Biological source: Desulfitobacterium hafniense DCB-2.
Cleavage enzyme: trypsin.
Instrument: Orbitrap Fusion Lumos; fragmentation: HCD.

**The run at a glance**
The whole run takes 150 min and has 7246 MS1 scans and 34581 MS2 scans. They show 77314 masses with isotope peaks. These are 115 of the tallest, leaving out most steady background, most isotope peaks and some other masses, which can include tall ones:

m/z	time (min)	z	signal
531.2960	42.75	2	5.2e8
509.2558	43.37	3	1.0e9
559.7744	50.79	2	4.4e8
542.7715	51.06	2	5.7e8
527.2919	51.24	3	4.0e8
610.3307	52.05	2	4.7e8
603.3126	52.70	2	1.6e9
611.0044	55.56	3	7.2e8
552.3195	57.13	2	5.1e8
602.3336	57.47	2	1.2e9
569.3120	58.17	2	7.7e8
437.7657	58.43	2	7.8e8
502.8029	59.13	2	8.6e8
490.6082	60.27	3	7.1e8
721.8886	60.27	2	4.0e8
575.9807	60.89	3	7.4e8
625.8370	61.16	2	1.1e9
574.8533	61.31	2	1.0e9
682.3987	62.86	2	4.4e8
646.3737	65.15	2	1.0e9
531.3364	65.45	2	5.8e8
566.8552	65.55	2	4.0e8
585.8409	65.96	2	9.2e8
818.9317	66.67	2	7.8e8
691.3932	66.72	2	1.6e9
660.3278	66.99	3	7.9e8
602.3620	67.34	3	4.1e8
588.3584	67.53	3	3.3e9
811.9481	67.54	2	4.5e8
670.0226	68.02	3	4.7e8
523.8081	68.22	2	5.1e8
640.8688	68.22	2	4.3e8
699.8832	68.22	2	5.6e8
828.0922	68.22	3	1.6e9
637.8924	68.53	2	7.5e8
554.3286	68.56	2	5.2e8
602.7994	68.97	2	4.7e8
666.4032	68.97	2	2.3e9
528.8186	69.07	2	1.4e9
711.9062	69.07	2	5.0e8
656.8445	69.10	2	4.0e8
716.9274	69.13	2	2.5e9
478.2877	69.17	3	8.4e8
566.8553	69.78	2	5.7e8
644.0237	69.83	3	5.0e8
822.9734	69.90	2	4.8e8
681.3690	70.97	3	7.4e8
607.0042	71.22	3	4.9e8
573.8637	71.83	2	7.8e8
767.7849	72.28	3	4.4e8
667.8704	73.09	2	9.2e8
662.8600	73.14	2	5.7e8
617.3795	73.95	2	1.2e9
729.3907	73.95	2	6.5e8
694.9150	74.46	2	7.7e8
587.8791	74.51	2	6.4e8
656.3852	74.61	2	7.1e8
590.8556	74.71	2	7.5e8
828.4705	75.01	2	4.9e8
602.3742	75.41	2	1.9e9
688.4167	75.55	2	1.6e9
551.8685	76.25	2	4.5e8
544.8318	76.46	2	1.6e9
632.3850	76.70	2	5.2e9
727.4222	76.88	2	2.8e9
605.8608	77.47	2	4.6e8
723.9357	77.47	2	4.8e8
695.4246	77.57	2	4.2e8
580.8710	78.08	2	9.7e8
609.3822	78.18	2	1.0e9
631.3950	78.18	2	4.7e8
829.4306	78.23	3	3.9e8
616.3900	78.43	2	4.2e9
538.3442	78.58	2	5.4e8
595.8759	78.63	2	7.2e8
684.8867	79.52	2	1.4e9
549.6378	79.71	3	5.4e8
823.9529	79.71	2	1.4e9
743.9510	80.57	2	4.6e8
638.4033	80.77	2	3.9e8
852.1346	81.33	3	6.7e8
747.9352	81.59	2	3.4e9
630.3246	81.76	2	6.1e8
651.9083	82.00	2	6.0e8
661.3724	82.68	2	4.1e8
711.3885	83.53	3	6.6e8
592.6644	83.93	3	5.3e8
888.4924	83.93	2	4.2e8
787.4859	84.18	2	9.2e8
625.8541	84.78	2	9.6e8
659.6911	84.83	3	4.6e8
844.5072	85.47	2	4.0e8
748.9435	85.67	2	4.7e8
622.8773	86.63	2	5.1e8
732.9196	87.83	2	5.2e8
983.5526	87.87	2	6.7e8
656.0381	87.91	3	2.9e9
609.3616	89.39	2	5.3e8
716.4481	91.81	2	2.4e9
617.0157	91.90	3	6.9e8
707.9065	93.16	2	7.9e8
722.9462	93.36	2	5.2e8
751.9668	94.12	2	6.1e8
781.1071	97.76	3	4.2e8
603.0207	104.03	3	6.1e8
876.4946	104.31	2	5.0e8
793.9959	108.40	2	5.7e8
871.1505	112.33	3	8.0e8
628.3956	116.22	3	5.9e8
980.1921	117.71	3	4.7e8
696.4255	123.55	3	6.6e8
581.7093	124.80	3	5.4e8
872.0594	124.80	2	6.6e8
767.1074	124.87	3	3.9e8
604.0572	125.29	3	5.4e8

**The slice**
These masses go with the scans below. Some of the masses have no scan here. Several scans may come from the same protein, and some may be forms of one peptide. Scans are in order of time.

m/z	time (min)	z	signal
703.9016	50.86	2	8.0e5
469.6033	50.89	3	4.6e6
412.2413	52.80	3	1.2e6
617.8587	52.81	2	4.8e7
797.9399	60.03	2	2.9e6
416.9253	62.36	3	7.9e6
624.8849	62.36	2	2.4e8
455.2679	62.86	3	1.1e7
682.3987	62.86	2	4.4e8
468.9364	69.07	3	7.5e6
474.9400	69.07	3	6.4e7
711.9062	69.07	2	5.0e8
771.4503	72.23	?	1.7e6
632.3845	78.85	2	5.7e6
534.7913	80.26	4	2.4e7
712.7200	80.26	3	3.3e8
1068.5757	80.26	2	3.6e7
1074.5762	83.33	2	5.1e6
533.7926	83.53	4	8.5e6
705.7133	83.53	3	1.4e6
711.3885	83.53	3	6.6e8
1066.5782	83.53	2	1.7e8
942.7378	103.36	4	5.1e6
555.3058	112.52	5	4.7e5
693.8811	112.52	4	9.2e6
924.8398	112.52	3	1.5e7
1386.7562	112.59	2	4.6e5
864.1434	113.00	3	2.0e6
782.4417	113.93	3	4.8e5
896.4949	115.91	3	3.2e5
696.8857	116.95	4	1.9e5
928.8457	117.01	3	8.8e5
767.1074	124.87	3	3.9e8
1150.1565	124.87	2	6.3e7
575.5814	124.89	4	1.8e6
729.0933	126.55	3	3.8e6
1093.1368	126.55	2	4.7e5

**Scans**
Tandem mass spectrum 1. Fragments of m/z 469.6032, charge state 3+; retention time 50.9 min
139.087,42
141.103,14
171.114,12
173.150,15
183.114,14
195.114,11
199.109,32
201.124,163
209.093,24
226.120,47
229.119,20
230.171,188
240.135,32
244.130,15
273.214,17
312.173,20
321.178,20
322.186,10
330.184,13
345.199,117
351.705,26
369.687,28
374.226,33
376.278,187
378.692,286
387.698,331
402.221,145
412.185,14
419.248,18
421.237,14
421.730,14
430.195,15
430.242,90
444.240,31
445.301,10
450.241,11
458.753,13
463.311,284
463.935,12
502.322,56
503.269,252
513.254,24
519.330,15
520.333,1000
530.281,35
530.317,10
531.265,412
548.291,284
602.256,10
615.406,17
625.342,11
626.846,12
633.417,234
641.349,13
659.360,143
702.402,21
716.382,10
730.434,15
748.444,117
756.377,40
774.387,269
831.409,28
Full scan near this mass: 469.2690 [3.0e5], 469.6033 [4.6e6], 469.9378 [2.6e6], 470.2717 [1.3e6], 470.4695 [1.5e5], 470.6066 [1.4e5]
Fragment matches: y3 at 520.333; b5 2+ at 387.698; b5-H2O 2+ at 378.692; y2 at 463.311; b5 at 774.387; y4 at 633.417; whole tag at 230.171; y1 at 376.278; internal DL-CO at 201.124; b4 at 659.360; y5 at 748.444; y3-H2O at 502.322; b5-H2O at 756.377; b6 2+ at 444.240; b4-H2O 2+ at 321.178; internal DL at 229.119; y4-H2O at 615.406; y5-H2O at 730.434; b4-H2O at 641.349; b4 2+ at 330.184; internal LG at 171.114; y2-H2O at 445.301
Assignment: DGEK(+229.16)DLGSK(+229.16), firm

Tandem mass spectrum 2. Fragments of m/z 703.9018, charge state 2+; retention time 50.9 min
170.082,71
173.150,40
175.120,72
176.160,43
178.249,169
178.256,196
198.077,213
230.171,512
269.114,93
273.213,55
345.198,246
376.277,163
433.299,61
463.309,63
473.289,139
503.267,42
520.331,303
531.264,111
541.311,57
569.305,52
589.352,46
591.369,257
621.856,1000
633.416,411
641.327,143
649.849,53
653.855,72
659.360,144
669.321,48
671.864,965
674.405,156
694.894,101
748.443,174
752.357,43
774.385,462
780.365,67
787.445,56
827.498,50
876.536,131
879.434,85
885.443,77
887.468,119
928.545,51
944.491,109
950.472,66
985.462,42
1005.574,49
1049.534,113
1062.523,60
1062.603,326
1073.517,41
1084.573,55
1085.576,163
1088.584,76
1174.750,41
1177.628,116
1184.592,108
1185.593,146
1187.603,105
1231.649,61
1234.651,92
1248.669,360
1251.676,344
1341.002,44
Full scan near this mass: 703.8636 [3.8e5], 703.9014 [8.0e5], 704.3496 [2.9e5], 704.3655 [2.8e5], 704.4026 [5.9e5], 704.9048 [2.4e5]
Same neutral mass as scan 1, in a different charge state and at about the same time. Recurring here: scan 1's b4, b5, y1, y2, y3, y4 and y5.
Fragment matches: whole tag at 230.171; b5 at 774.385; y4 at 633.416; y3 at 520.331; y5 at 748.443; y1 at 376.277; b4 at 659.360; b6 at 887.468; b7 at 944.491; precursor-H2O 2+ at 694.894; y2 at 463.309
Assignment: DGEK(+229.16)DLGSK(+229.16), firm

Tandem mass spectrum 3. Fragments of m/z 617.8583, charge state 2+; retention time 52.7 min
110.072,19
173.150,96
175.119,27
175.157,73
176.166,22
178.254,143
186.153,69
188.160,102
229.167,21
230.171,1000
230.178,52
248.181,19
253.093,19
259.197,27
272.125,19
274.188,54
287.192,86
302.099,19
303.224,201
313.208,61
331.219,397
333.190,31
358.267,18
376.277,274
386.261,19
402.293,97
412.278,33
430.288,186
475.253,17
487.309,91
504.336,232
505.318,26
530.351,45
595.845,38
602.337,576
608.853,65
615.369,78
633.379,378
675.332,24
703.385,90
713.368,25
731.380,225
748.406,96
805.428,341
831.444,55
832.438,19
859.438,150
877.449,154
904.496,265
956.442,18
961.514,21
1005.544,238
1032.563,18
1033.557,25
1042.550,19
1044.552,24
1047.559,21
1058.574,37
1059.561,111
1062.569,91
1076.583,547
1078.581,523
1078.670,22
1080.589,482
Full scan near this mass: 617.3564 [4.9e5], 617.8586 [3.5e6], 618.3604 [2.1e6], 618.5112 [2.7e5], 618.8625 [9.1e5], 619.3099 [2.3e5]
Fragment matches: whole tag at 230.171; b4 at 602.337; b1 at 331.219; y3 at 633.379; y5 at 805.428; y1 at 376.277; y6 at 904.496; y2 at 504.336; b5 at 731.380; a1 at 303.224; b2 at 430.288; b6 at 859.438; a2 at 402.293; y4 at 748.406; b3 at 487.309; a5 at 703.385; y3-H2O at 615.369; precursor-H2O 2+ at 608.853; a6 at 831.444; b2-H2O at 412.278; b5-H2O at 713.368; internal VGD at 272.125; internal GDE at 302.099; y1-H2O at 358.267
Assignment: (+229.16)-TVGDEQK(+229.16), firm

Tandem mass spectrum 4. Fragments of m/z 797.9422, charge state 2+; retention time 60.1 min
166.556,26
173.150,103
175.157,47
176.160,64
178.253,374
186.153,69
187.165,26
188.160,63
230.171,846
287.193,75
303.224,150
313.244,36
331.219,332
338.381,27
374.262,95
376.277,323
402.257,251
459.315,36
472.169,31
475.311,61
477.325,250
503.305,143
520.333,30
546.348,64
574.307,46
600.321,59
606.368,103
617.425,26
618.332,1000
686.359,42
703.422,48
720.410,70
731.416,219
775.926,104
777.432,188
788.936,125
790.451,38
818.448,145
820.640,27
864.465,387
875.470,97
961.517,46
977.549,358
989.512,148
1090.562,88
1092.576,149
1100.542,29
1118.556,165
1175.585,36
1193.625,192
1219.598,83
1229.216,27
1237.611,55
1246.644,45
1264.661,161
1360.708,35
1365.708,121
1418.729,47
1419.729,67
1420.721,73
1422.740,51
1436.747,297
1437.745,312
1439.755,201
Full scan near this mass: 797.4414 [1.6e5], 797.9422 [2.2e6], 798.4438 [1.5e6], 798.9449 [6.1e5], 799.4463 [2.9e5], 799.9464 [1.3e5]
Fragment matches: b4 at 618.332; whole tag at 230.171; y6 at 864.465; y7 at 977.549; b1 at 331.219; y1 at 376.277; b2 at 402.257; y2 at 477.325; b5 at 731.416; y9 at 1193.625; y5 at 777.432; b9 at 1118.556; y10 at 1264.661; a1 at 303.224; y8 at 1092.576; b8 at 989.512; b6 at 818.448; b3 at 503.305; precursor-H2O 2+ at 788.936; y3 at 606.368; b7 at 875.470; a2 at 374.262; a9 at 1090.562; b10 at 1219.598; y4 at 720.410; a3 at 475.311; b4-H2O at 600.321; a5 at 703.422; a8 at 961.517; y10-H2O at 1246.644; a6 at 790.451; y2-H2O at 459.315; b9-H2O at 1100.542
Assignment: (+229.16)-TATDISGNETK(+229.16), firm

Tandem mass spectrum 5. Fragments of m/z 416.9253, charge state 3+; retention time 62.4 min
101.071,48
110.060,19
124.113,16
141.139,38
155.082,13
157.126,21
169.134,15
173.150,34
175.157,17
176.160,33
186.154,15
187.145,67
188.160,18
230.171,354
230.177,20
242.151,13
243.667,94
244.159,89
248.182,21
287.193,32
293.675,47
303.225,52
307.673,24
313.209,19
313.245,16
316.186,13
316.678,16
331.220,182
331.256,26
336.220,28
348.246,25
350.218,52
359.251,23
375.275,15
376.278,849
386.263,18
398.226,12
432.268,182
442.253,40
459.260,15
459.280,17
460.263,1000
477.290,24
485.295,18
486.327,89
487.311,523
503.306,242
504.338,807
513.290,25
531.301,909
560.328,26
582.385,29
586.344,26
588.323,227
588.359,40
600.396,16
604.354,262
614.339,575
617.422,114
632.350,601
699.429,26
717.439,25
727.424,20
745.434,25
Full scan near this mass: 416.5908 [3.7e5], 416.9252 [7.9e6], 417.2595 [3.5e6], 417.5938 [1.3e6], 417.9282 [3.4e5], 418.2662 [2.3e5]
Fragment matches: b2 at 460.263; b3 at 531.301; y1 at 376.278; y2 at 504.338; b4 at 632.350; b4-H2O at 614.339; y2-NH3 at 487.311; whole tag at 230.171; a4 at 604.354; a3 at 503.306; b1 at 331.220; a2 at 432.268; y3 at 617.422; y2-H2O at 486.327; y2-NH3 2+ at 244.159; a1 at 303.225; imm(Q) at 101.071; b2-H2O at 442.253; a5 at 717.439; b5 at 745.434; b3-H2O at 513.290; y1-NH3 at 359.251; b5-H2O at 727.424; y3-NH3 at 600.396; internal LQ at 242.151
Assignment: (+229.16)-TEATLQK(+229.16), firm

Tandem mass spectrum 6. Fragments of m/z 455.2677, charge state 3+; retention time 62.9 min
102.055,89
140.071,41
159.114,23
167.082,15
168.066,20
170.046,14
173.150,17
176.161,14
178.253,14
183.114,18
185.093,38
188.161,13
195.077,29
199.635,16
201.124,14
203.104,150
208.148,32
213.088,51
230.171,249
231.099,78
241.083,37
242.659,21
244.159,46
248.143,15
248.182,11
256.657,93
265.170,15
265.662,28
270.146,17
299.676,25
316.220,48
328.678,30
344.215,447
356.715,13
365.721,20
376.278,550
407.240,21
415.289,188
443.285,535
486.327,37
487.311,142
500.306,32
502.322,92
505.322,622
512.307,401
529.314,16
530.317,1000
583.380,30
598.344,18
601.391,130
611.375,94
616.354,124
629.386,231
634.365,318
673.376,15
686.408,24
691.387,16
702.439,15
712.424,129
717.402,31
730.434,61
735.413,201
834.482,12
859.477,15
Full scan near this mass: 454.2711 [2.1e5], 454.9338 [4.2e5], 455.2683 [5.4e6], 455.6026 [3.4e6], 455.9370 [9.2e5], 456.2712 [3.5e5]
Fragment matches: b3 at 530.317; y2 at 505.322; y1 at 376.278; b2 at 443.285; b1 at 344.215; b3-H2O at 512.307; y3 at 634.365; whole tag at 230.171; b4 at 629.386; y4 at 735.413; a2 at 415.289; internal TE-CO at 203.104; y2-H2O at 487.311; a4 at 601.391; b5-H2O at 712.424; y3-H2O at 616.354; b4-H2O at 611.375; a3 at 502.322; imm(E) at 102.055; internal TE at 231.099; b5 at 730.434; internal TE-H2O at 213.088; a1 at 316.220; y4-H2O at 717.402; internal VT-H2O at 183.114; b6 at 859.477; a5 at 702.439; internal VT at 201.124; y5 at 834.482
Assignment: (+229.16)-NVSVTEQ(+0.98)K(+229.16), firm

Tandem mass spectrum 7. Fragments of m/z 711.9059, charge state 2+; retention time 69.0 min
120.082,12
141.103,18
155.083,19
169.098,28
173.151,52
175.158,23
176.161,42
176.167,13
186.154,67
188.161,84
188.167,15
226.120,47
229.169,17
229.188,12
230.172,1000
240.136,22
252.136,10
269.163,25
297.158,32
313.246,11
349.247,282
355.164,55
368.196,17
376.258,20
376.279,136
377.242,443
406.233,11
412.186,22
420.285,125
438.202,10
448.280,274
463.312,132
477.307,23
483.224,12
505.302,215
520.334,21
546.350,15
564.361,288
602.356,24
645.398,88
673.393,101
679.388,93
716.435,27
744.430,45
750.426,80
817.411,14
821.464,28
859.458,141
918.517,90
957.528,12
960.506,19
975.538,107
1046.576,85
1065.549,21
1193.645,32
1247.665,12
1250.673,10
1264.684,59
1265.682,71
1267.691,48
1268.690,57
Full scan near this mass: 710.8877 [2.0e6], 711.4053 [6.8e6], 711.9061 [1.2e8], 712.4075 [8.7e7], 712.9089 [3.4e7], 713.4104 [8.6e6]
Fragment matches: whole tag at 230.172; b1 at 377.242; y3 at 564.361; a1 at 349.247; b2 at 448.280; b3 at 505.302; b7 at 859.458; y1 at 376.279; y2 at 463.312; a2 at 420.285; y8 at 975.538; b5 at 673.393; y4 at 679.388; y7 at 918.517; a5 at 645.398; y9 at 1046.576; y5 at 750.426; internal PAAD at 355.164; internal AGP at 226.120; b6 at 744.430; internal AGPA at 297.158; y6 at 821.464; internal PA at 169.098; a6 at 716.435; b4 at 602.356; a3 at 477.307; internal PAA at 240.136; internal GP at 155.083; b8 at 960.506; internal PA-CO at 141.103; y3-H2O at 546.350; imm(F) at 120.082; y8-H2O at 957.528
Assignment: (+229.16)-FAGPAADTSK(+229.16), firm

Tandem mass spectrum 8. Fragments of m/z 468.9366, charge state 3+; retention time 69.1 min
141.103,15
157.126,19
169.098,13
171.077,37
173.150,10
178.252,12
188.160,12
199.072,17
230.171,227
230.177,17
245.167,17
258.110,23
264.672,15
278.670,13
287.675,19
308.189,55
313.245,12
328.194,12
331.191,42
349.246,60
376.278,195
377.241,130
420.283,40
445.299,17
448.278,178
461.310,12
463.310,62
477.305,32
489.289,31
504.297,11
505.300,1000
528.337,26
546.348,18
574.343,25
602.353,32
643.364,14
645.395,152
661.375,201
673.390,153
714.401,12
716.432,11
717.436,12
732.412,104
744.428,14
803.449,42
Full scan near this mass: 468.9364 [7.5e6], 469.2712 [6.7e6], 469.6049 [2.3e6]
Relative to scan 7, the neutral mass is about 18.01 Da lighter. Recurring here: that scan's b1, b2, b3, b4, b5, b6, y1 and y2. Moved by the same mass: scan 7's y3 to 546.348, y4 to 661.375, y5 to 732.412, y6 to 803.449.
Fragment matches: b3 at 505.300; whole tag at 230.171; y4 at 661.375; y1 at 376.278; b2 at 448.278; b5 at 673.390; a5 at 645.395; b1 at 377.241; y5 at 732.412; y2 at 463.310; a1 at 349.246; y6 at 803.449; y4 2+ at 331.191; a2 at 420.283; internal T(-18.01)S at 171.077; a3 at 477.305; b4 at 602.353; y3-H2O at 528.337; internal AAD at 258.110; y3 at 546.348; internal DT(-18.01) at 199.072; y2-H2O at 445.299; internal PA-CO at 141.103; y3-H2O 2+ at 264.672; b6 at 744.428; y4-H2O at 643.364; internal PA at 169.098; y5-H2O at 714.401; a6 at 716.432
Assignment: (+229.16)-FAGPAADT(-18.01)SK(+229.16), good

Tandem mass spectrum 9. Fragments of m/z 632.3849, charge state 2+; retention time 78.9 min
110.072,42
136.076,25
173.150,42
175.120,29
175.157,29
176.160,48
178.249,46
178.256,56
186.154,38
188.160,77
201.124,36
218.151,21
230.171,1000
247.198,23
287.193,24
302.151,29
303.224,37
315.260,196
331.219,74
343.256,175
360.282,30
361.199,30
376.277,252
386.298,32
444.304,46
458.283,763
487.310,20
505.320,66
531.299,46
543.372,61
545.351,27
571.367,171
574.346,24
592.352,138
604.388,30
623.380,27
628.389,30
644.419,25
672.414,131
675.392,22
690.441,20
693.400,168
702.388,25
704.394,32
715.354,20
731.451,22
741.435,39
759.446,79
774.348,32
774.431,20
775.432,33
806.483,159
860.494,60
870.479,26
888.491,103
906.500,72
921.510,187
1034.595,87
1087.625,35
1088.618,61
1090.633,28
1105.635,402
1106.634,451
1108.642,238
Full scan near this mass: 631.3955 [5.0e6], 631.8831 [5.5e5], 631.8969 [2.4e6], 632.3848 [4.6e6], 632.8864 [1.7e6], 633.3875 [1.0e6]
Fragment matches: whole tag at 230.171; b2 at 458.283; y1 at 376.277; a1 at 315.260; y6 at 921.510; b1 at 343.256; b3 at 571.367; y4 at 693.400; y5 at 806.483; y3 at 592.352; b4 at 672.414; b6 at 888.491; b5 at 759.446; y2 at 505.320; a3 at 543.372; a6 at 860.494; b5-H2O at 741.435; precursor-H2O 2+ at 623.380; b6-H2O at 870.479; a4 at 644.419; y3-H2O at 574.346; a5 at 731.451; y4-H2O at 675.392; y2-H2O at 487.310
Assignment: (+229.16)-IDITSEK(+229.16), firm

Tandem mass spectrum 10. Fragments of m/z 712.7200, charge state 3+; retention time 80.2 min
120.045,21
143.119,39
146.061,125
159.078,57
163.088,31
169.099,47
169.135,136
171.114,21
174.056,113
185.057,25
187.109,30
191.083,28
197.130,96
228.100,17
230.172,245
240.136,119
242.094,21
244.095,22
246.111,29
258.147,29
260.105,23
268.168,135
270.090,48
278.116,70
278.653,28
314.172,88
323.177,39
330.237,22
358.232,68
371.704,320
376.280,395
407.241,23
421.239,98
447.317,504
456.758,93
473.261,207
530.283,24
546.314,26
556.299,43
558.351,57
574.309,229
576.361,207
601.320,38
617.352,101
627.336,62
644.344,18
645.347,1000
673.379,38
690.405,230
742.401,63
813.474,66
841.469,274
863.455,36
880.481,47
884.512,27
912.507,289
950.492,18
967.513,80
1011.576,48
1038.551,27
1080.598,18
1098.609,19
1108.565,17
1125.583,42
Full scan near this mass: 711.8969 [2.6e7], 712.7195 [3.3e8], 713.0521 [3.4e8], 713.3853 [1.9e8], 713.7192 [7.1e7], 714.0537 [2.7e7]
Fragment matches: b4 at 645.347; y2 at 447.317; y1 at 376.280; b7 at 912.507; b6 at 841.469; whole tag at 230.172; y4 at 690.405; b3 at 574.309; b2 at 473.261; y3 at 576.361; internal PV-CO at 169.135; internal APV at 268.168; internal AVS-H2O at 240.136; a4 at 617.352; internal PV at 197.130; y6 at 967.513; internal SW(+3.99) at 278.116; b1 at 358.232; a6 at 813.474; b5 at 742.401; b4-H2O at 627.336; y3-H2O at 558.351; internal SA at 159.078; b8 at 1011.576; y5 at 880.481; internal AP at 169.099; b3-H2O at 556.299; y8 at 1125.583; internal VA-CO at 143.119; y4-NH3 at 673.379; y5-NH3 at 863.455; internal VS at 187.109; internal AVS at 258.147; internal SAS at 246.111; y7 at 1038.551; a7 at 884.512; a3 at 546.314; internal SW(+3.99)-H2O at 260.105; a1 at 330.237; internal NE at 244.095; internal VA at 171.114; b9 at 1098.609; y6-NH3 at 950.492; b9-H2O at 1080.598; internal SAS-H2O at 228.100; y8-NH3 at 1108.565
Assignment: (+229.16)-QDTAPVAVSASW(+3.99)NEAK(+229.16), good

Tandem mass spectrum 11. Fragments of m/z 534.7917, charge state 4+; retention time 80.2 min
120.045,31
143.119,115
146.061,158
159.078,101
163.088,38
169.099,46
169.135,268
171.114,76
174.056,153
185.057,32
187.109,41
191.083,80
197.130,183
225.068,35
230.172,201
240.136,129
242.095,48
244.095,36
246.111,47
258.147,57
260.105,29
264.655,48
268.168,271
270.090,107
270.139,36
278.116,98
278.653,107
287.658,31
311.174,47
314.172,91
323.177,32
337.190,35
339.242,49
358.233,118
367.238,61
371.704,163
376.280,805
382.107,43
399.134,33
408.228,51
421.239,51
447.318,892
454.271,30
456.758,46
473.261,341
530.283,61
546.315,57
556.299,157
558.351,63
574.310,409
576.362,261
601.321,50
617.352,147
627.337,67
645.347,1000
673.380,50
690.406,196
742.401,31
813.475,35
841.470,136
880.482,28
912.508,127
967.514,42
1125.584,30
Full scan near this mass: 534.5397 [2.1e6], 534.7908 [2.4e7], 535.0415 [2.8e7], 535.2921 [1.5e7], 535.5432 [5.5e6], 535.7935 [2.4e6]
Same neutral mass as scan 10, in a different charge state and at about the same time. Recurring here: that scan's b7, y1, y2, y3, y4, y5, y6 and y8.
Fragment matches: b4 at 645.347; y2 at 447.318; y1 at 376.280; b3 at 574.310; b2 at 473.261; internal APV at 268.168; internal PV-CO at 169.135; y3 at 576.362; whole tag at 230.172; y4 at 690.406; internal PV at 197.130; b3-H2O at 556.299; a4 at 617.352; b6 at 841.470; internal AVS-H2O at 240.136; b7 at 912.508; b1 at 358.233; internal VA-CO at 143.119; internal SA at 159.078; internal SW(+3.99) at 278.116; internal VA at 171.114; b4-H2O at 627.337; y3-H2O at 558.351; internal PVAV at 367.238; a3 at 546.315; internal AVS at 258.147; y4-NH3 at 673.380; internal SAS at 246.111; internal AP at 169.099; y6 at 967.514; internal VS at 187.109; internal NE at 244.095; a6 at 813.475; y4-NH3 2+ at 337.190; b5 at 742.401; y8 at 1125.584; internal PVAVS at 454.271; internal SW(+3.99)-H2O at 260.105; y5 at 880.482
Assignment: (+229.16)-QDTAPVAVSASW(+3.99)NEAK(+229.16), good

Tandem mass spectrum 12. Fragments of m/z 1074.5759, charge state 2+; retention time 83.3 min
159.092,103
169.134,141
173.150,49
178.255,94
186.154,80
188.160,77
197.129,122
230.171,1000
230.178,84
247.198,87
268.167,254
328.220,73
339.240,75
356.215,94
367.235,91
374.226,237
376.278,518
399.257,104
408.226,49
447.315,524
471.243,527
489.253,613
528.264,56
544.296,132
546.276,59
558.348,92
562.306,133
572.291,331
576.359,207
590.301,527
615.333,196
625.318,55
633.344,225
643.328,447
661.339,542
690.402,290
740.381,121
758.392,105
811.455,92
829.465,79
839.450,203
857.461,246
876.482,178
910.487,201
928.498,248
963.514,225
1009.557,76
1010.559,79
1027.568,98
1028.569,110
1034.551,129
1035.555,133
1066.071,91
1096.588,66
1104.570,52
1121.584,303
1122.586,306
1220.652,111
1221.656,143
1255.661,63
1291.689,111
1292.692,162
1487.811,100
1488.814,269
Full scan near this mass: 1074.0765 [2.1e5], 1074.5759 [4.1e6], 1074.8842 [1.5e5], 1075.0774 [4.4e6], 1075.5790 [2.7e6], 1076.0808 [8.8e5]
Fragment matches: -
Assignment: no reliable match

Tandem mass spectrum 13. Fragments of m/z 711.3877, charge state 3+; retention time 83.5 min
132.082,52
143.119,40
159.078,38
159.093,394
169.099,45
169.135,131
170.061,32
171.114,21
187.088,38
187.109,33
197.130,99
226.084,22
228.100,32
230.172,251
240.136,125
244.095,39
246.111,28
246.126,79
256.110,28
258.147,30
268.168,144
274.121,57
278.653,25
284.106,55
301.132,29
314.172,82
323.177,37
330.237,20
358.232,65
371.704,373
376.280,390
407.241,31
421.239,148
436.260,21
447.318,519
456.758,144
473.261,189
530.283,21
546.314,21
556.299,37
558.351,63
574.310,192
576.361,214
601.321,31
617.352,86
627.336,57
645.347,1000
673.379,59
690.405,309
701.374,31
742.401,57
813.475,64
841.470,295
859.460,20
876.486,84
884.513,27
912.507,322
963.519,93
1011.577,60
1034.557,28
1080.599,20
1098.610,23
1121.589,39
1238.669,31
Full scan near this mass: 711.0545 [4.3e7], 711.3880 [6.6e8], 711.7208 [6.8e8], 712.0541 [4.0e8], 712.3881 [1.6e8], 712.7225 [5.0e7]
Relative to scan 11, the neutral mass is about 4.00 Da lighter. Shared peaks include scan 11's b4, b5, b6, b7, y1, y2, y3 and y4. Moved by the same mass: scan 11's y5 to 876.486, y6 to 963.519, y8 to 1121.589.
Fragment matches: b4 at 645.347; y2 at 447.318; imm(W) at 159.093; y1 at 376.280; b7 at 912.507; y4 at 690.405; b6 at 841.470; whole tag at 230.172; y3 at 576.361; b3 at 574.310; b2 at 473.261; internal APV at 268.168; internal PV-CO at 169.135; internal AVS-H2O at 240.136; internal PV at 197.130; y6 at 963.519; a4 at 617.352; y5 at 876.486; internal SW-CO at 246.126; b1 at 358.232; a6 at 813.475; y3-H2O at 558.351; b8 at 1011.577; y4-NH3 at 673.379; internal SW at 274.121; b5 at 742.401; b4-H2O at 627.336; internal AP at 169.099; internal VA-CO at 143.119; y8 at 1121.589; internal NE at 244.095; internal SA at 159.078; b3-H2O at 556.299; internal VS at 187.109; internal SAS-H2O at 228.100; b11-H2O at 1238.669; internal AVS at 258.147; internal WN at 301.132; y7 at 1034.557; internal SAS at 246.111; internal SW-H2O at 256.110; a7 at 884.513; b9 at 1098.610; internal NE-H2O at 226.084; a3 at 546.314; internal VA at 171.114; b9-H2O at 1080.599; y5-NH3 at 859.460; a1 at 330.237
Assignment: (+229.16)-QDTAPVAVSASWNEAK(+229.16), firm

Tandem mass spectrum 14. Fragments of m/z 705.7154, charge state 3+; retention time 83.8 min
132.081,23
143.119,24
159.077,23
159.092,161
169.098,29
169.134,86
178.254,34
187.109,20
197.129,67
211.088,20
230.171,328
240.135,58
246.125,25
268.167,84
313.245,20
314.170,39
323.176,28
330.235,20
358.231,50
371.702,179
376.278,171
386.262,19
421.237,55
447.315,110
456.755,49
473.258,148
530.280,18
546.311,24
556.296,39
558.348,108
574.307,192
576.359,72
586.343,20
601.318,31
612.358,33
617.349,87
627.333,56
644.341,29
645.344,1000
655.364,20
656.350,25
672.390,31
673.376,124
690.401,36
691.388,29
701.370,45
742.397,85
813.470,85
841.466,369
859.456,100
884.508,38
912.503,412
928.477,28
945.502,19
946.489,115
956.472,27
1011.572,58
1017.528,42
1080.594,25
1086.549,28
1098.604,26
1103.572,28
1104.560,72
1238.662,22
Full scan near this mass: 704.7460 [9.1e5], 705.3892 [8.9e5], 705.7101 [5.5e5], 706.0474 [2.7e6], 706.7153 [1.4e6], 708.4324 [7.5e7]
Relative to scan 13, this peptide measures about 17.02 Da lighter. Recurring here: that scan's b5, b6, b7, b8, b9, y1, y2 and y3. Shifted by that mass: scan 13's y4 to 673.376, y5 to 859.456, y6 to 946.489, y7 to 1017.528, y8 to 1104.560.
Fragment matches: b4 at 645.344; b7 at 912.503; b6 at 841.466; whole tag at 230.171; b3 at 574.307; y1 at 376.278; imm(W) at 159.092; b2 at 473.258; y4 at 673.376; y6 at 946.489; y2 at 447.315; y3-H2O at 558.348; y5 at 859.456; a4 at 617.349; internal PV-CO at 169.134; b5 at 742.397; a6 at 813.470; internal APV at 268.167; y8 at 1104.560; y3 at 576.359; internal PV at 197.129; b8 at 1011.572; b4-H2O at 627.333; b1 at 358.231; y7 at 1017.528; b3-H2O at 556.296; a7 at 884.508; internal AP at 169.098; y8-H2O at 1086.549; y6-H2O at 928.477; b9 at 1098.604; y4-NH3 at 656.350; b9-H2O at 1080.594; a3 at 546.311; internal SA at 159.077; b11-H2O at 1238.662; internal VS at 187.109; a1 at 330.235; y4-H2O at 655.364
Assignment: (+229.16)-QDTAPVAVSASWN(-17.03)EAK(+229.16), fair

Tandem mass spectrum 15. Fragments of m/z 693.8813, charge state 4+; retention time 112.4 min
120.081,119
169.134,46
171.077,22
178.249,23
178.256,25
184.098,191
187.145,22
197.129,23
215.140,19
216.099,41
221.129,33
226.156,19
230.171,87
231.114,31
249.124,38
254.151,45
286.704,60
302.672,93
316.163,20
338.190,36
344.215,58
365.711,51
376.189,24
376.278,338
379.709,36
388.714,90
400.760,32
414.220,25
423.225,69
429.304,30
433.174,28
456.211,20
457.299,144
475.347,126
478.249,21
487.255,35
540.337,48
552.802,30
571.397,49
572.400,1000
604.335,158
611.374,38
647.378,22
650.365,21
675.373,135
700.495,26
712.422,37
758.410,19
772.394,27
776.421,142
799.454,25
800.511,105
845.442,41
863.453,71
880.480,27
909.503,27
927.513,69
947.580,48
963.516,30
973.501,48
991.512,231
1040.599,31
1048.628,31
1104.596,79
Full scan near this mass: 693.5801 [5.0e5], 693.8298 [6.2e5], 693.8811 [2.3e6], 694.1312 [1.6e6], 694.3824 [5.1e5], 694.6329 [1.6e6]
Fragment matches: y3 at 572.400; y1 at 376.278; b7 at 991.512; b3 at 604.335; b2 at 457.299; b5 at 776.421; b4 at 675.373; y2 at 475.347; imm(F) at 120.081; y4 at 800.511; whole tag at 230.171; b8 at 1104.596; b6 at 863.453; b7-CH4SO at 927.513; y3 2+ at 286.704; b1 at 344.215; b7-H2O at 973.501; b3-CH4SO at 540.337; y5 at 947.580; internal PV-CO at 169.134; internal SQ at 216.099; b6-H2O at 845.442; internal FT at 249.124; b4-CH4SO at 611.374; b5-CH4SO at 712.422; internal FT-CO at 221.129; y4 2+ at 400.760; internal FT-H2O at 231.114; y6 at 1048.628; b8-CH4SO at 1040.599; a7 at 963.516; a2 at 429.304; b6-CH4SO at 799.454; internal FK(+100.02) at 376.189; internal PV at 197.129; internal TL-CO at 187.145; a4 at 647.378; b5-H2O at 758.410; internal TL at 215.140
Assignment: (+229.16)-NLM(+15.99)ATSQIGTLSDFTFK(+100.02)PVK(+229.16), good

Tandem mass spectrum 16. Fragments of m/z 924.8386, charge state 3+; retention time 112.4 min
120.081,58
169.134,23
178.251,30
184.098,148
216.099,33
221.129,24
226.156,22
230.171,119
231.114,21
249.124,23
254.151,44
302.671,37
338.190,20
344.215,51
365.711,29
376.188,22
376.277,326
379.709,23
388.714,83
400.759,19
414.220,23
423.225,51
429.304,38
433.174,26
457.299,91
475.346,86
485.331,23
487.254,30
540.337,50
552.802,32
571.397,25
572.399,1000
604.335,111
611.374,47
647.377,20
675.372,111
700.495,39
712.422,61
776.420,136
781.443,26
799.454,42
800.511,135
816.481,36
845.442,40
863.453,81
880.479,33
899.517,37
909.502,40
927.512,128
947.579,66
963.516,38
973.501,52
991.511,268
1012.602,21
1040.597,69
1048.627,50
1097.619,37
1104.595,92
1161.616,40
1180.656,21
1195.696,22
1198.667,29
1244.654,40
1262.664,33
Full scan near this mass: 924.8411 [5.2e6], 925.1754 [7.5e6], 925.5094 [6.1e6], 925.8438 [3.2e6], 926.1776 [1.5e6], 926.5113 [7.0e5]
Same neutral mass as scan 15, at another charge and at about the same time. Recurring here: that scan's b8, y1, y2, y3, y4, y4 2+, y5 and y6.
Fragment matches: y3 at 572.399; y1 at 376.277; b7 at 991.511; b5 at 776.420; y4 at 800.511; b7-CH4SO at 927.512; whole tag at 230.171; b4 at 675.372; b3 at 604.335; b8 at 1104.595; b2 at 457.299; y2 at 475.346; b6 at 863.453; b8-CH4SO at 1040.597; y5 at 947.579; b5-CH4SO at 712.422; imm(F) at 120.081; b7-H2O at 973.501; b1 at 344.215; b3-CH4SO at 540.337; y6 at 1048.627; b4-CH4SO at 611.374; b6-CH4SO at 799.454; b6-H2O at 845.442; b9 at 1161.616; b10-H2O at 1244.654; a2 at 429.304; a7 at 963.516; b9-CH4SO at 1097.619; internal SQ at 216.099; b10 at 1262.664; b10-CH4SO at 1198.667; internal FT-CO at 221.129; internal FT at 249.124; internal FK(+100.02) at 376.188; y7 at 1195.696; internal FT-H2O at 231.114; a4 at 647.377; y4 2+ at 400.759
Assignment: (+229.16)-NLM(+15.99)ATSQIGTLSDFTFK(+100.02)PVK(+229.16), good

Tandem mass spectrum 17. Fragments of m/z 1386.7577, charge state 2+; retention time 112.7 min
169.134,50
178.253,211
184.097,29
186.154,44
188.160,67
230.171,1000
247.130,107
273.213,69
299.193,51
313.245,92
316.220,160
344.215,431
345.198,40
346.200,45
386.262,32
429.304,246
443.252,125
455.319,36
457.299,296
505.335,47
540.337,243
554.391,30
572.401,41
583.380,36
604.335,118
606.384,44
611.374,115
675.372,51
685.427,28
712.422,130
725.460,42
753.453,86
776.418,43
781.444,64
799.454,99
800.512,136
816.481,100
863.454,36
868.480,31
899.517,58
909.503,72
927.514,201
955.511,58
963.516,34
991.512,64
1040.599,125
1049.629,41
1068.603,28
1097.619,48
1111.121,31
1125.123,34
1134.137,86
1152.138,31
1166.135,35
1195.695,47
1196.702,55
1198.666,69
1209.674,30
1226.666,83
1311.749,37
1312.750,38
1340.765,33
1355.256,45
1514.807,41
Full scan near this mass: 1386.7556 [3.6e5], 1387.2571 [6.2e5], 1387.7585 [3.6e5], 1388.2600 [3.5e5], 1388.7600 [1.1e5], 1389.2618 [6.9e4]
The same neutral mass as scan 15, in a different charge state and at about the same time. Recurring here: scan 15's b2, b3, b4, b5, b6, b7, y3 and y4.
Fragment matches: whole tag at 230.171; b1 at 344.215; b2 at 457.299; a2 at 429.304; b3-CH4SO at 540.337; b7-CH4SO at 927.514; a1 at 316.220; y4 at 800.512; b5-CH4SO at 712.422; b8-CH4SO at 1040.599; b3 at 604.335; b4-CH4SO at 611.374; b6-CH4SO at 799.454; b10-CH4SO at 1198.666; b7 at 991.512; y7 13C at 1196.702; b4 at 675.372; b9-CH4SO at 1097.619; y7 at 1195.695; b5 at 776.418; y3 at 572.401; b11-CH4SO 13C at 1312.750; b11-CH4SO at 1311.749; b6 at 863.454; a7 at 963.516; y3-H2O at 554.391
Assignment: (+229.16)-NLM(+15.99)ATSQIGTLSDFTFK(+100.02)PVK(+229.16), good

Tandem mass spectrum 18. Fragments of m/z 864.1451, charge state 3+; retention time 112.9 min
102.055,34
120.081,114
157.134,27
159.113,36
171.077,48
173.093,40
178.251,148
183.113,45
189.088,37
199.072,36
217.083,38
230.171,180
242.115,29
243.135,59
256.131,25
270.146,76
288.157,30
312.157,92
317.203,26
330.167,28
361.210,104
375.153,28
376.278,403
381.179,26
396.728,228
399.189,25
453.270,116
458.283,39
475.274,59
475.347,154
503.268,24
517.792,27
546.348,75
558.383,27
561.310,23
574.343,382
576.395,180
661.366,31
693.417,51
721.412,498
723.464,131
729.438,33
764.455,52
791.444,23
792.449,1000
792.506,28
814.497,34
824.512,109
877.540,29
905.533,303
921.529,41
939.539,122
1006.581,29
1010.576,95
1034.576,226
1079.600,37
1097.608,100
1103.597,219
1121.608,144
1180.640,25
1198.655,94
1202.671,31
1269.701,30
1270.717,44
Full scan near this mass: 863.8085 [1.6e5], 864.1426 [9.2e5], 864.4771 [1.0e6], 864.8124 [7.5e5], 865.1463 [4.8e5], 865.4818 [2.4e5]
Fragment matches: b6 at 792.449; b5 at 721.412; y1 at 376.278; b4 at 574.343; b7 at 905.533; b8 at 1034.576; b9-H2O at 1103.597; whole tag at 230.171; y3 at 576.395; y2 at 475.347; b9 at 1121.608; y4 at 723.464; y6 at 939.539; imm(F) at 120.081; y5 at 824.512; y8 at 1097.608; y7 at 1010.576; y9 at 1198.655; internal LES-H2O at 312.157; internal SVT-H2O at 270.146; a4 at 546.348; b3 at 475.274; internal LE at 243.135; a6 at 764.455; a5 at 693.417; internal TS-H2O at 171.077; y6-H2O at 921.529; internal TA at 173.093; internal ES at 217.083; internal TS at 189.088; y8-H2O at 1079.600; internal ES-H2O at 199.072; imm(E) at 102.055; b10-H2O at 1202.671; internal SVT at 288.157; y10 at 1269.701; a7 at 877.540; a8 at 1006.581; internal LES at 330.167; internal TSAD at 375.153; y3-H2O at 558.383; b1 at 317.203; y9-H2O at 1180.640
Assignment: (+229.16)-STGVFALESVTATSADTFTVK(+229.16), firm

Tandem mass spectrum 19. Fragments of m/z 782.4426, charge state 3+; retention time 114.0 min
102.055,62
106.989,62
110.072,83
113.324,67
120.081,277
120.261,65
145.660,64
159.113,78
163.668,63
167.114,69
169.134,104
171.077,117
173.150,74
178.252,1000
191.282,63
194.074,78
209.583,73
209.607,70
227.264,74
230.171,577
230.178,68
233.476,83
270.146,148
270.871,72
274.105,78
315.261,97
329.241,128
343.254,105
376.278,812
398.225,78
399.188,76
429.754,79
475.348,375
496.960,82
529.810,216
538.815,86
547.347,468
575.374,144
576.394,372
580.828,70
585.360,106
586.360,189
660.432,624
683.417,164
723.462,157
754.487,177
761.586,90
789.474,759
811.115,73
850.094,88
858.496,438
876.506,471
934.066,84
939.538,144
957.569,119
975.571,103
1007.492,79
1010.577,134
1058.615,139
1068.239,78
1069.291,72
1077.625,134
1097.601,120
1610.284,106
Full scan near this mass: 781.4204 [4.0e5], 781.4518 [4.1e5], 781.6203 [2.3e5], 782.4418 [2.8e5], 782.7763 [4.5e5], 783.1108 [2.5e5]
Against scan 18, the neutral mass is about 245.11 Da lighter. Shared peaks include that scan's y1, y2, y3, y4, y6, y7 and y8. Shifted by that mass: scan 18's b4 to 329.241 (b1 here), b6 to 547.347 (b3 here), b7 to 660.432 (b4 here), b8 to 789.474 (b5 here), b9 to 876.506 (b6 here).
Fragment matches: y1 at 376.278; b5 at 789.474; b4 at 660.432; whole tag at 230.171; b6 at 876.506; b3 at 547.347; b6-H2O at 858.496; y2 at 475.348; y3 at 576.394; imm(F) at 120.081; y4 at 723.462; y6 at 939.538; b8-H2O at 1058.615; y7 at 1010.577; b1 at 329.241; y8 at 1097.601; b7-H2O at 957.569; b7 at 975.571; internal SAD at 274.105; imm(E) at 102.055
Assignment: (+229.16)-VFALESVTATSADTFTVK(+229.16), firm

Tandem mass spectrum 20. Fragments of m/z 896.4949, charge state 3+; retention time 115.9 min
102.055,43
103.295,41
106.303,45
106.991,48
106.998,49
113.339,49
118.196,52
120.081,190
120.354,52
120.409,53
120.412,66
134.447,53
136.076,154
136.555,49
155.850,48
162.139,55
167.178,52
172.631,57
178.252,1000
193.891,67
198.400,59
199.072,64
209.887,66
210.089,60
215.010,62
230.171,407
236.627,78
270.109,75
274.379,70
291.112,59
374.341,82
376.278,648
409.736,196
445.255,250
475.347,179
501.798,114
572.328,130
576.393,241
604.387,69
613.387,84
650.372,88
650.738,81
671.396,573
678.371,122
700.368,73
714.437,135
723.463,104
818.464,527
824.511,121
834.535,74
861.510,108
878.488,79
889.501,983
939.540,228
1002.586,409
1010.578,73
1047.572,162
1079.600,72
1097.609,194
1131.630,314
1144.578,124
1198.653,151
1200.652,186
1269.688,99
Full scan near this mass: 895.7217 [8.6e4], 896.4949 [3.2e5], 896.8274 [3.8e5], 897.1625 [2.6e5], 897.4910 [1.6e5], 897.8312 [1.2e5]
Relative to scan 18, this peptide measures about 97.05 Da heavier. Recurring here: that scan's y3, y4, y5, y6, y7, y8, y9 and y10. Moved by the same mass: scan 18's b3 to 572.328 (b4 here), b4 to 671.396 (b5 here), b5 to 818.464 (b6 here), b6 to 889.501 (b7 here), b7 to 1002.586 (b8 here).
Fragment matches: b7 at 889.501; y1 at 376.278; b5 at 671.396; b6 at 818.464; b8 at 1002.586; whole tag at 230.171; b9 at 1131.630; y3 at 576.393; y6 at 939.540; y8 at 1097.609; imm(F) at 120.081; b10-H2O at 1200.652; y2 at 475.347; y9 at 1198.653; b4 at 572.328; y5 at 824.511; a7 at 861.510; y4 at 723.463; y10 at 1269.688; y7 at 1010.578; y8-H2O at 1079.600; imm(E) at 102.055
Assignment: (+229.16)-PSTGVFALESVTATSADTFTVK(+229.16), firm

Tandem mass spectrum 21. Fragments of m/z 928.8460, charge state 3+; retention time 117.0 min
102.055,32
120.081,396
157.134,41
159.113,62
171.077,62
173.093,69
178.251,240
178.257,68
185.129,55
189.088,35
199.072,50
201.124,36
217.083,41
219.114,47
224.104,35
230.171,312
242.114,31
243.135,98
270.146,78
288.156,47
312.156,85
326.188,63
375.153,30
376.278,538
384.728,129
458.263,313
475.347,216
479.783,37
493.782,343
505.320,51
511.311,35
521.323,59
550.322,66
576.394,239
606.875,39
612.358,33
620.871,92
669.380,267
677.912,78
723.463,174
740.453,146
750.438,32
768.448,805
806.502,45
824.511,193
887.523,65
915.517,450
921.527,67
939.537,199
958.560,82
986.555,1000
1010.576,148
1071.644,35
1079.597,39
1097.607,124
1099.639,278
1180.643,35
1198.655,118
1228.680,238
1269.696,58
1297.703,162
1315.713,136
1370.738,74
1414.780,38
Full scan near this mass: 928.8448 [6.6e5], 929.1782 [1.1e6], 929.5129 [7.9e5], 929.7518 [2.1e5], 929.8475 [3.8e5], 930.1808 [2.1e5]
Compared with scan 20, this peptide measures about 97.05 Da heavier. The peaks in common include scan 20's y3, y4, y5, y6, y7, y8, y9 and y10. Shifted by that mass: that scan's b4 to 669.380 (b5 here), b5 to 768.448 (b6 here), b6 to 915.517 (b7 here), b7 to 986.555 (b8 here), b8 to 1099.639 (b9 here).
Fragment matches: b8 at 986.555; b6 at 768.448; y1 at 376.278; b7 at 915.517; imm(F) at 120.081; whole tag at 230.171; b9 at 1099.639; b5 at 669.380; y3 at 576.394; b10 at 1228.680; y2 at 475.347; y6 at 939.537; y5 at 824.511; y4 at 723.463; b11-H2O at 1297.703; y7 at 1010.576; a6 at 740.453; b11 at 1315.713; y8 at 1097.607; y9 at 1198.655; internal LE at 243.135; a8 at 958.560; internal SVT-H2O at 270.146; y11 at 1370.738; internal TA at 173.093; y6-H2O at 921.527; a7 at 887.523; internal ST-H2O at 171.077; y10 at 1269.696; internal AL at 185.129; internal ES-H2O at 199.072; internal SVT at 288.156; internal FA at 219.114; y5-H2O at 806.502; internal ES at 217.083; internal AL-CO at 157.134; y8-H2O at 1079.597; b12 at 1414.780; internal VT at 201.124; b3 at 511.311; internal ST at 189.088; y9-H2O at 1180.643; a9 at 1071.644; b4 at 612.358; imm(E) at 102.055; b6-H2O at 750.438; internal TSAD at 375.153
Assignment: (+229.16)-PPSTGVFALESVTATSADTFTVK(+229.16), firm

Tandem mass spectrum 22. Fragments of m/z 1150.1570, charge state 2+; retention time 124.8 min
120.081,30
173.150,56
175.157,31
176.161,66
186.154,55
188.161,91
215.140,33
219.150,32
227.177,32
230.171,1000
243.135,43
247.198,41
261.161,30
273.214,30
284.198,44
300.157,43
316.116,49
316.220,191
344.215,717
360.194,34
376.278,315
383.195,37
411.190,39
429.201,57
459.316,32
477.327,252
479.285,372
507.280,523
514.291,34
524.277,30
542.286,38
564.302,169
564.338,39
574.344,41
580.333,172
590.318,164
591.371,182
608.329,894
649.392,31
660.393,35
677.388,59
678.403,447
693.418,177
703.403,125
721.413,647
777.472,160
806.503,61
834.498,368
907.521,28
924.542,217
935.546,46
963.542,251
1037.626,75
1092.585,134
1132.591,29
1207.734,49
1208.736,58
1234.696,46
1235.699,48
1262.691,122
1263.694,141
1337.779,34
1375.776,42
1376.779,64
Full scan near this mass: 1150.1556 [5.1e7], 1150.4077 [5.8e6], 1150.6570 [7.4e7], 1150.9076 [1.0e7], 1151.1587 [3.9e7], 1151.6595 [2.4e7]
Fragment matches: whole tag at 230.171; b3 at 608.329; b1 at 344.215; b4 at 721.413; b2 at 507.280; y4 at 678.403; a2 at 479.285; b5 at 834.498; y1 at 376.278; y2 at 477.327; b6 at 963.542; y6 at 924.542; a1 at 316.220; y3 at 591.371; a4 at 693.418; a3 at 580.333; b3-H2O at 590.318; y5 at 777.472; b9 13C at 1263.694; b7 at 1092.585; b4-H2O at 703.403; b9 at 1262.691; y7 at 1037.626; b10 13C at 1376.779; a5 at 806.503; y9 13C at 1208.736; internal LEEG at 429.201; internal EEG at 316.116; y9 at 1207.734; a9 13C at 1235.699; a6 at 935.546; a9 at 1234.696; internal GLI at 284.198; internal EGL at 300.157; internal LE at 243.135; b10 at 1375.776; y3-NH3 at 574.344; y4-H2O at 660.393; internal TL at 215.140; y2-H2O at 459.316; internal LL at 227.177; imm(F) at 120.081; internal IF at 261.161; b8-NH3 at 1132.591; y6-NH3 at 907.521
Assignment: (+229.16)-NYTLLEEGLIFVSNTK(+229.16), firm

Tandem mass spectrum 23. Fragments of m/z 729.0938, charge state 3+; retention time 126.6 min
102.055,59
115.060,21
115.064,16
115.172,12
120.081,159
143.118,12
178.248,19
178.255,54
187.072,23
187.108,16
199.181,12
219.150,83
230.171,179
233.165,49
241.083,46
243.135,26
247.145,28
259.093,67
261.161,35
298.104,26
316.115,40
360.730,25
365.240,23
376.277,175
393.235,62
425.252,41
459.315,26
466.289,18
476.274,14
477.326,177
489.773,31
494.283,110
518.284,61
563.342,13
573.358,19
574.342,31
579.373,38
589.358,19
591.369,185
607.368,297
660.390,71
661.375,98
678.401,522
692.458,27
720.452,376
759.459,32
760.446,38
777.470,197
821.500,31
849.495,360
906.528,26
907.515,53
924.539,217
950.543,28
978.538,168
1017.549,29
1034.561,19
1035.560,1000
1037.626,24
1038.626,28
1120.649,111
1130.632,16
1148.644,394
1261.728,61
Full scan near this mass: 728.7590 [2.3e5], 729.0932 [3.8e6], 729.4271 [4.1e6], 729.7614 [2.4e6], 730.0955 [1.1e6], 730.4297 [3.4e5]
Relative to scan 22, the neutral mass is about 114.04 Da lighter. Recurring here: scan 22's y1, y2, y3, y4, y5, y6 and y7. Shifted by that mass: scan 22's b2 to 393.235 (b1 here), b3 to 494.283 (b2 here), b4 to 607.368 (b3 here), b5 to 720.452 (b4 here), b6 to 849.495 (b5 here).
Fragment matches: b7 at 1035.560; y4 at 678.401; b8 at 1148.644; b4 at 720.452; b5 at 849.495; b3 at 607.368; y6 at 924.539; y5 at 777.470; y3 at 591.369; whole tag at 230.171; y2 at 477.326; y1 at 376.277; b6 at 978.538; imm(F) at 120.081; a8 at 1120.649; b2 at 494.283; y4-NH3 at 661.375; internal FV-CO at 219.150; y4-H2O at 660.390; internal EE at 259.093; b1 at 393.235; b9 at 1261.728; imm(E) at 102.055; y6-NH3 at 907.515; internal IF-CO at 233.165; internal EE-H2O at 241.083; internal EEG at 316.115; y5-NH3 at 760.446; a3 at 579.373; internal IF at 261.161; y5-H2O at 759.459; a5 at 821.500; y3-NH3 at 574.342; b7-H2O at 1017.549; a6 at 950.543; y7 13C at 1038.626; internal FV at 247.145; a4 at 692.458; y6-H2O at 906.528; y2-H2O at 459.315; internal LE at 243.135; internal EEG-H2O at 298.104; y7 at 1037.626; a1 at 365.240; internal EG at 187.072; y3-H2O at 573.358; b3-H2O at 589.358; a2 at 466.289; internal VS at 187.108; b8-H2O at 1130.632; b2-H2O at 476.274
Assignment: (+229.16)-YTLLEEGLIFVSNTK(+229.16), firm

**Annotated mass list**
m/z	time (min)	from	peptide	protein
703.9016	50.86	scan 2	DGEK(+229.16)DLGSK(+229.16)	Putative cell wall binding repeat 2-containing protein (B8FWI6)
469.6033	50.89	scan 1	DGEK(+229.16)DLGSK(+229.16)	Putative cell wall binding repeat 2-containing protein (B8FWI6)
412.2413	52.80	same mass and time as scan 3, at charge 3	(+229.16)-TVGDEQK(+229.16)	Putative cell wall binding repeat 2-containing protein (B8FWI6)
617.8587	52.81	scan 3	(+229.16)-TVGDEQK(+229.16)	Putative cell wall binding repeat 2-containing protein (B8FWI6)
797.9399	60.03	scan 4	(+229.16)-TATDISGNETK(+229.16)	Putative cell wall binding repeat 2-containing protein (B8FWI6)
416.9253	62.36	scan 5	(+229.16)-TEATLQK(+229.16)	Putative cell wall binding repeat 2-containing protein (B8FWI6)
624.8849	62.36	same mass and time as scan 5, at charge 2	(+229.16)-TEATLQK(+229.16)	Putative cell wall binding repeat 2-containing protein (B8FWI6)
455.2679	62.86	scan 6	(+229.16)-NVSVTEQ(+0.98)K(+229.16)	Putative cell wall binding repeat 2-containing protein (B8FWI6)
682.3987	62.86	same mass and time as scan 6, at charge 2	(+229.16)-NVSVTEQ(+0.98)K(+229.16)	Putative cell wall binding repeat 2-containing protein (B8FWI6)
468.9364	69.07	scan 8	(+229.16)-FAGPAADT(-18.01)SK(+229.16)	Putative cell wall binding repeat 2-containing protein (B8FWI6)
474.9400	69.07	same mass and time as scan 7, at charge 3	(+229.16)-FAGPAADTSK(+229.16)	Putative cell wall binding repeat 2-containing protein (B8FWI6)
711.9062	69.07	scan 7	(+229.16)-FAGPAADTSK(+229.16)	Putative cell wall binding repeat 2-containing protein (B8FWI6)
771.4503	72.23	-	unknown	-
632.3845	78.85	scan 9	(+229.16)-IDITSEK(+229.16)	Putative cell wall binding repeat 2-containing protein (B8FWI6)
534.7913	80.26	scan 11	(+229.16)-QDTAPVAVSASW(+3.99)NEAK(+229.16)	Putative cell wall binding repeat 2-containing protein (B8FWI6)
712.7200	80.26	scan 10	(+229.16)-QDTAPVAVSASW(+3.99)NEAK(+229.16)	Putative cell wall binding repeat 2-containing protein (B8FWI6)
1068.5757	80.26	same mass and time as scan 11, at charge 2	(+229.16)-QDTAPVAVSASW(+3.99)NEAK(+229.16)	Putative cell wall binding repeat 2-containing protein (B8FWI6)
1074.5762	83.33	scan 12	unknown	-
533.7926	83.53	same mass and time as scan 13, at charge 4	(+229.16)-QDTAPVAVSASWNEAK(+229.16)	Putative cell wall binding repeat 2-containing protein (B8FWI6)
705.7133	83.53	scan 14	(+229.16)-QDTAPVAVSASWN(-17.03)EAK(+229.16) (uncertain)	Putative cell wall binding repeat 2-containing protein (B8FWI6), if the peptide is right
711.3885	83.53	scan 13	(+229.16)-QDTAPVAVSASWNEAK(+229.16)	Putative cell wall binding repeat 2-containing protein (B8FWI6)
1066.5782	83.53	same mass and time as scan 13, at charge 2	(+229.16)-QDTAPVAVSASWNEAK(+229.16)	Putative cell wall binding repeat 2-containing protein (B8FWI6)
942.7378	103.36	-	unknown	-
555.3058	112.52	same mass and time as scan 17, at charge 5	(+229.16)-NLM(+15.99)ATSQIGTLSDFTFK(+100.02)PVK(+229.16)	Putative cell wall binding repeat 2-containing protein (B8FWI6)
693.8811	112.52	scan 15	(+229.16)-NLM(+15.99)ATSQIGTLSDFTFK(+100.02)PVK(+229.16)	Putative cell wall binding repeat 2-containing protein (B8FWI6)
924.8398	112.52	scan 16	(+229.16)-NLM(+15.99)ATSQIGTLSDFTFK(+100.02)PVK(+229.16)	Putative cell wall binding repeat 2-containing protein (B8FWI6)
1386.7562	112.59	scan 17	(+229.16)-NLM(+15.99)ATSQIGTLSDFTFK(+100.02)PVK(+229.16)	Putative cell wall binding repeat 2-containing protein (B8FWI6)
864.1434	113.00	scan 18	(+229.16)-STGVFALESVTATSADTFTVK(+229.16)	Putative cell wall binding repeat 2-containing protein (B8FWI6)
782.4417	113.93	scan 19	(+229.16)-VFALESVTATSADTFTVK(+229.16)	Putative cell wall binding repeat 2-containing protein (B8FWI6)
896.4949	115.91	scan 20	(+229.16)-PSTGVFALESVTATSADTFTVK(+229.16)	Putative cell wall binding repeat 2-containing protein (B8FWI6)
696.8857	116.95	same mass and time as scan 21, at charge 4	(+229.16)-PPSTGVFALESVTATSADTFTVK(+229.16)	Putative cell wall binding repeat 2-containing protein (B8FWI6)
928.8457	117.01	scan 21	(+229.16)-PPSTGVFALESVTATSADTFTVK(+229.16)	Putative cell wall binding repeat 2-containing protein (B8FWI6)
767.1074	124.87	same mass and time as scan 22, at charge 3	(+229.16)-NYTLLEEGLIFVSNTK(+229.16)	Putative cell wall binding repeat 2-containing protein (B8FWI6)
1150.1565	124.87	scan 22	(+229.16)-NYTLLEEGLIFVSNTK(+229.16)	Putative cell wall binding repeat 2-containing protein (B8FWI6)
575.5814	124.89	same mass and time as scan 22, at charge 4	(+229.16)-NYTLLEEGLIFVSNTK(+229.16)	Putative cell wall binding repeat 2-containing protein (B8FWI6)
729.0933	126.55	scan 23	(+229.16)-YTLLEEGLIFVSNTK(+229.16)	Putative cell wall binding repeat 2-containing protein (B8FWI6)
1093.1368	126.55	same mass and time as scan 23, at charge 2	(+229.16)-YTLLEEGLIFVSNTK(+229.16)	Putative cell wall binding repeat 2-containing protein (B8FWI6)

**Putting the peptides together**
- Scans 1, 2, 3, 4, 5, 6, 7, 8, 9, 10, 11, 13, 15, 16, 17, 18, 19, 20, 21, 22 and 23: 15 peptides of Putative cell wall binding repeat 2-containing protein (Dhaf_4483, B8FWI6). These scans cover residues 304-336, 343-365, 380-396, 400-406, 413-419, 494-513 and 530-556 of its 1135 residues. Scan 14 may belong here too.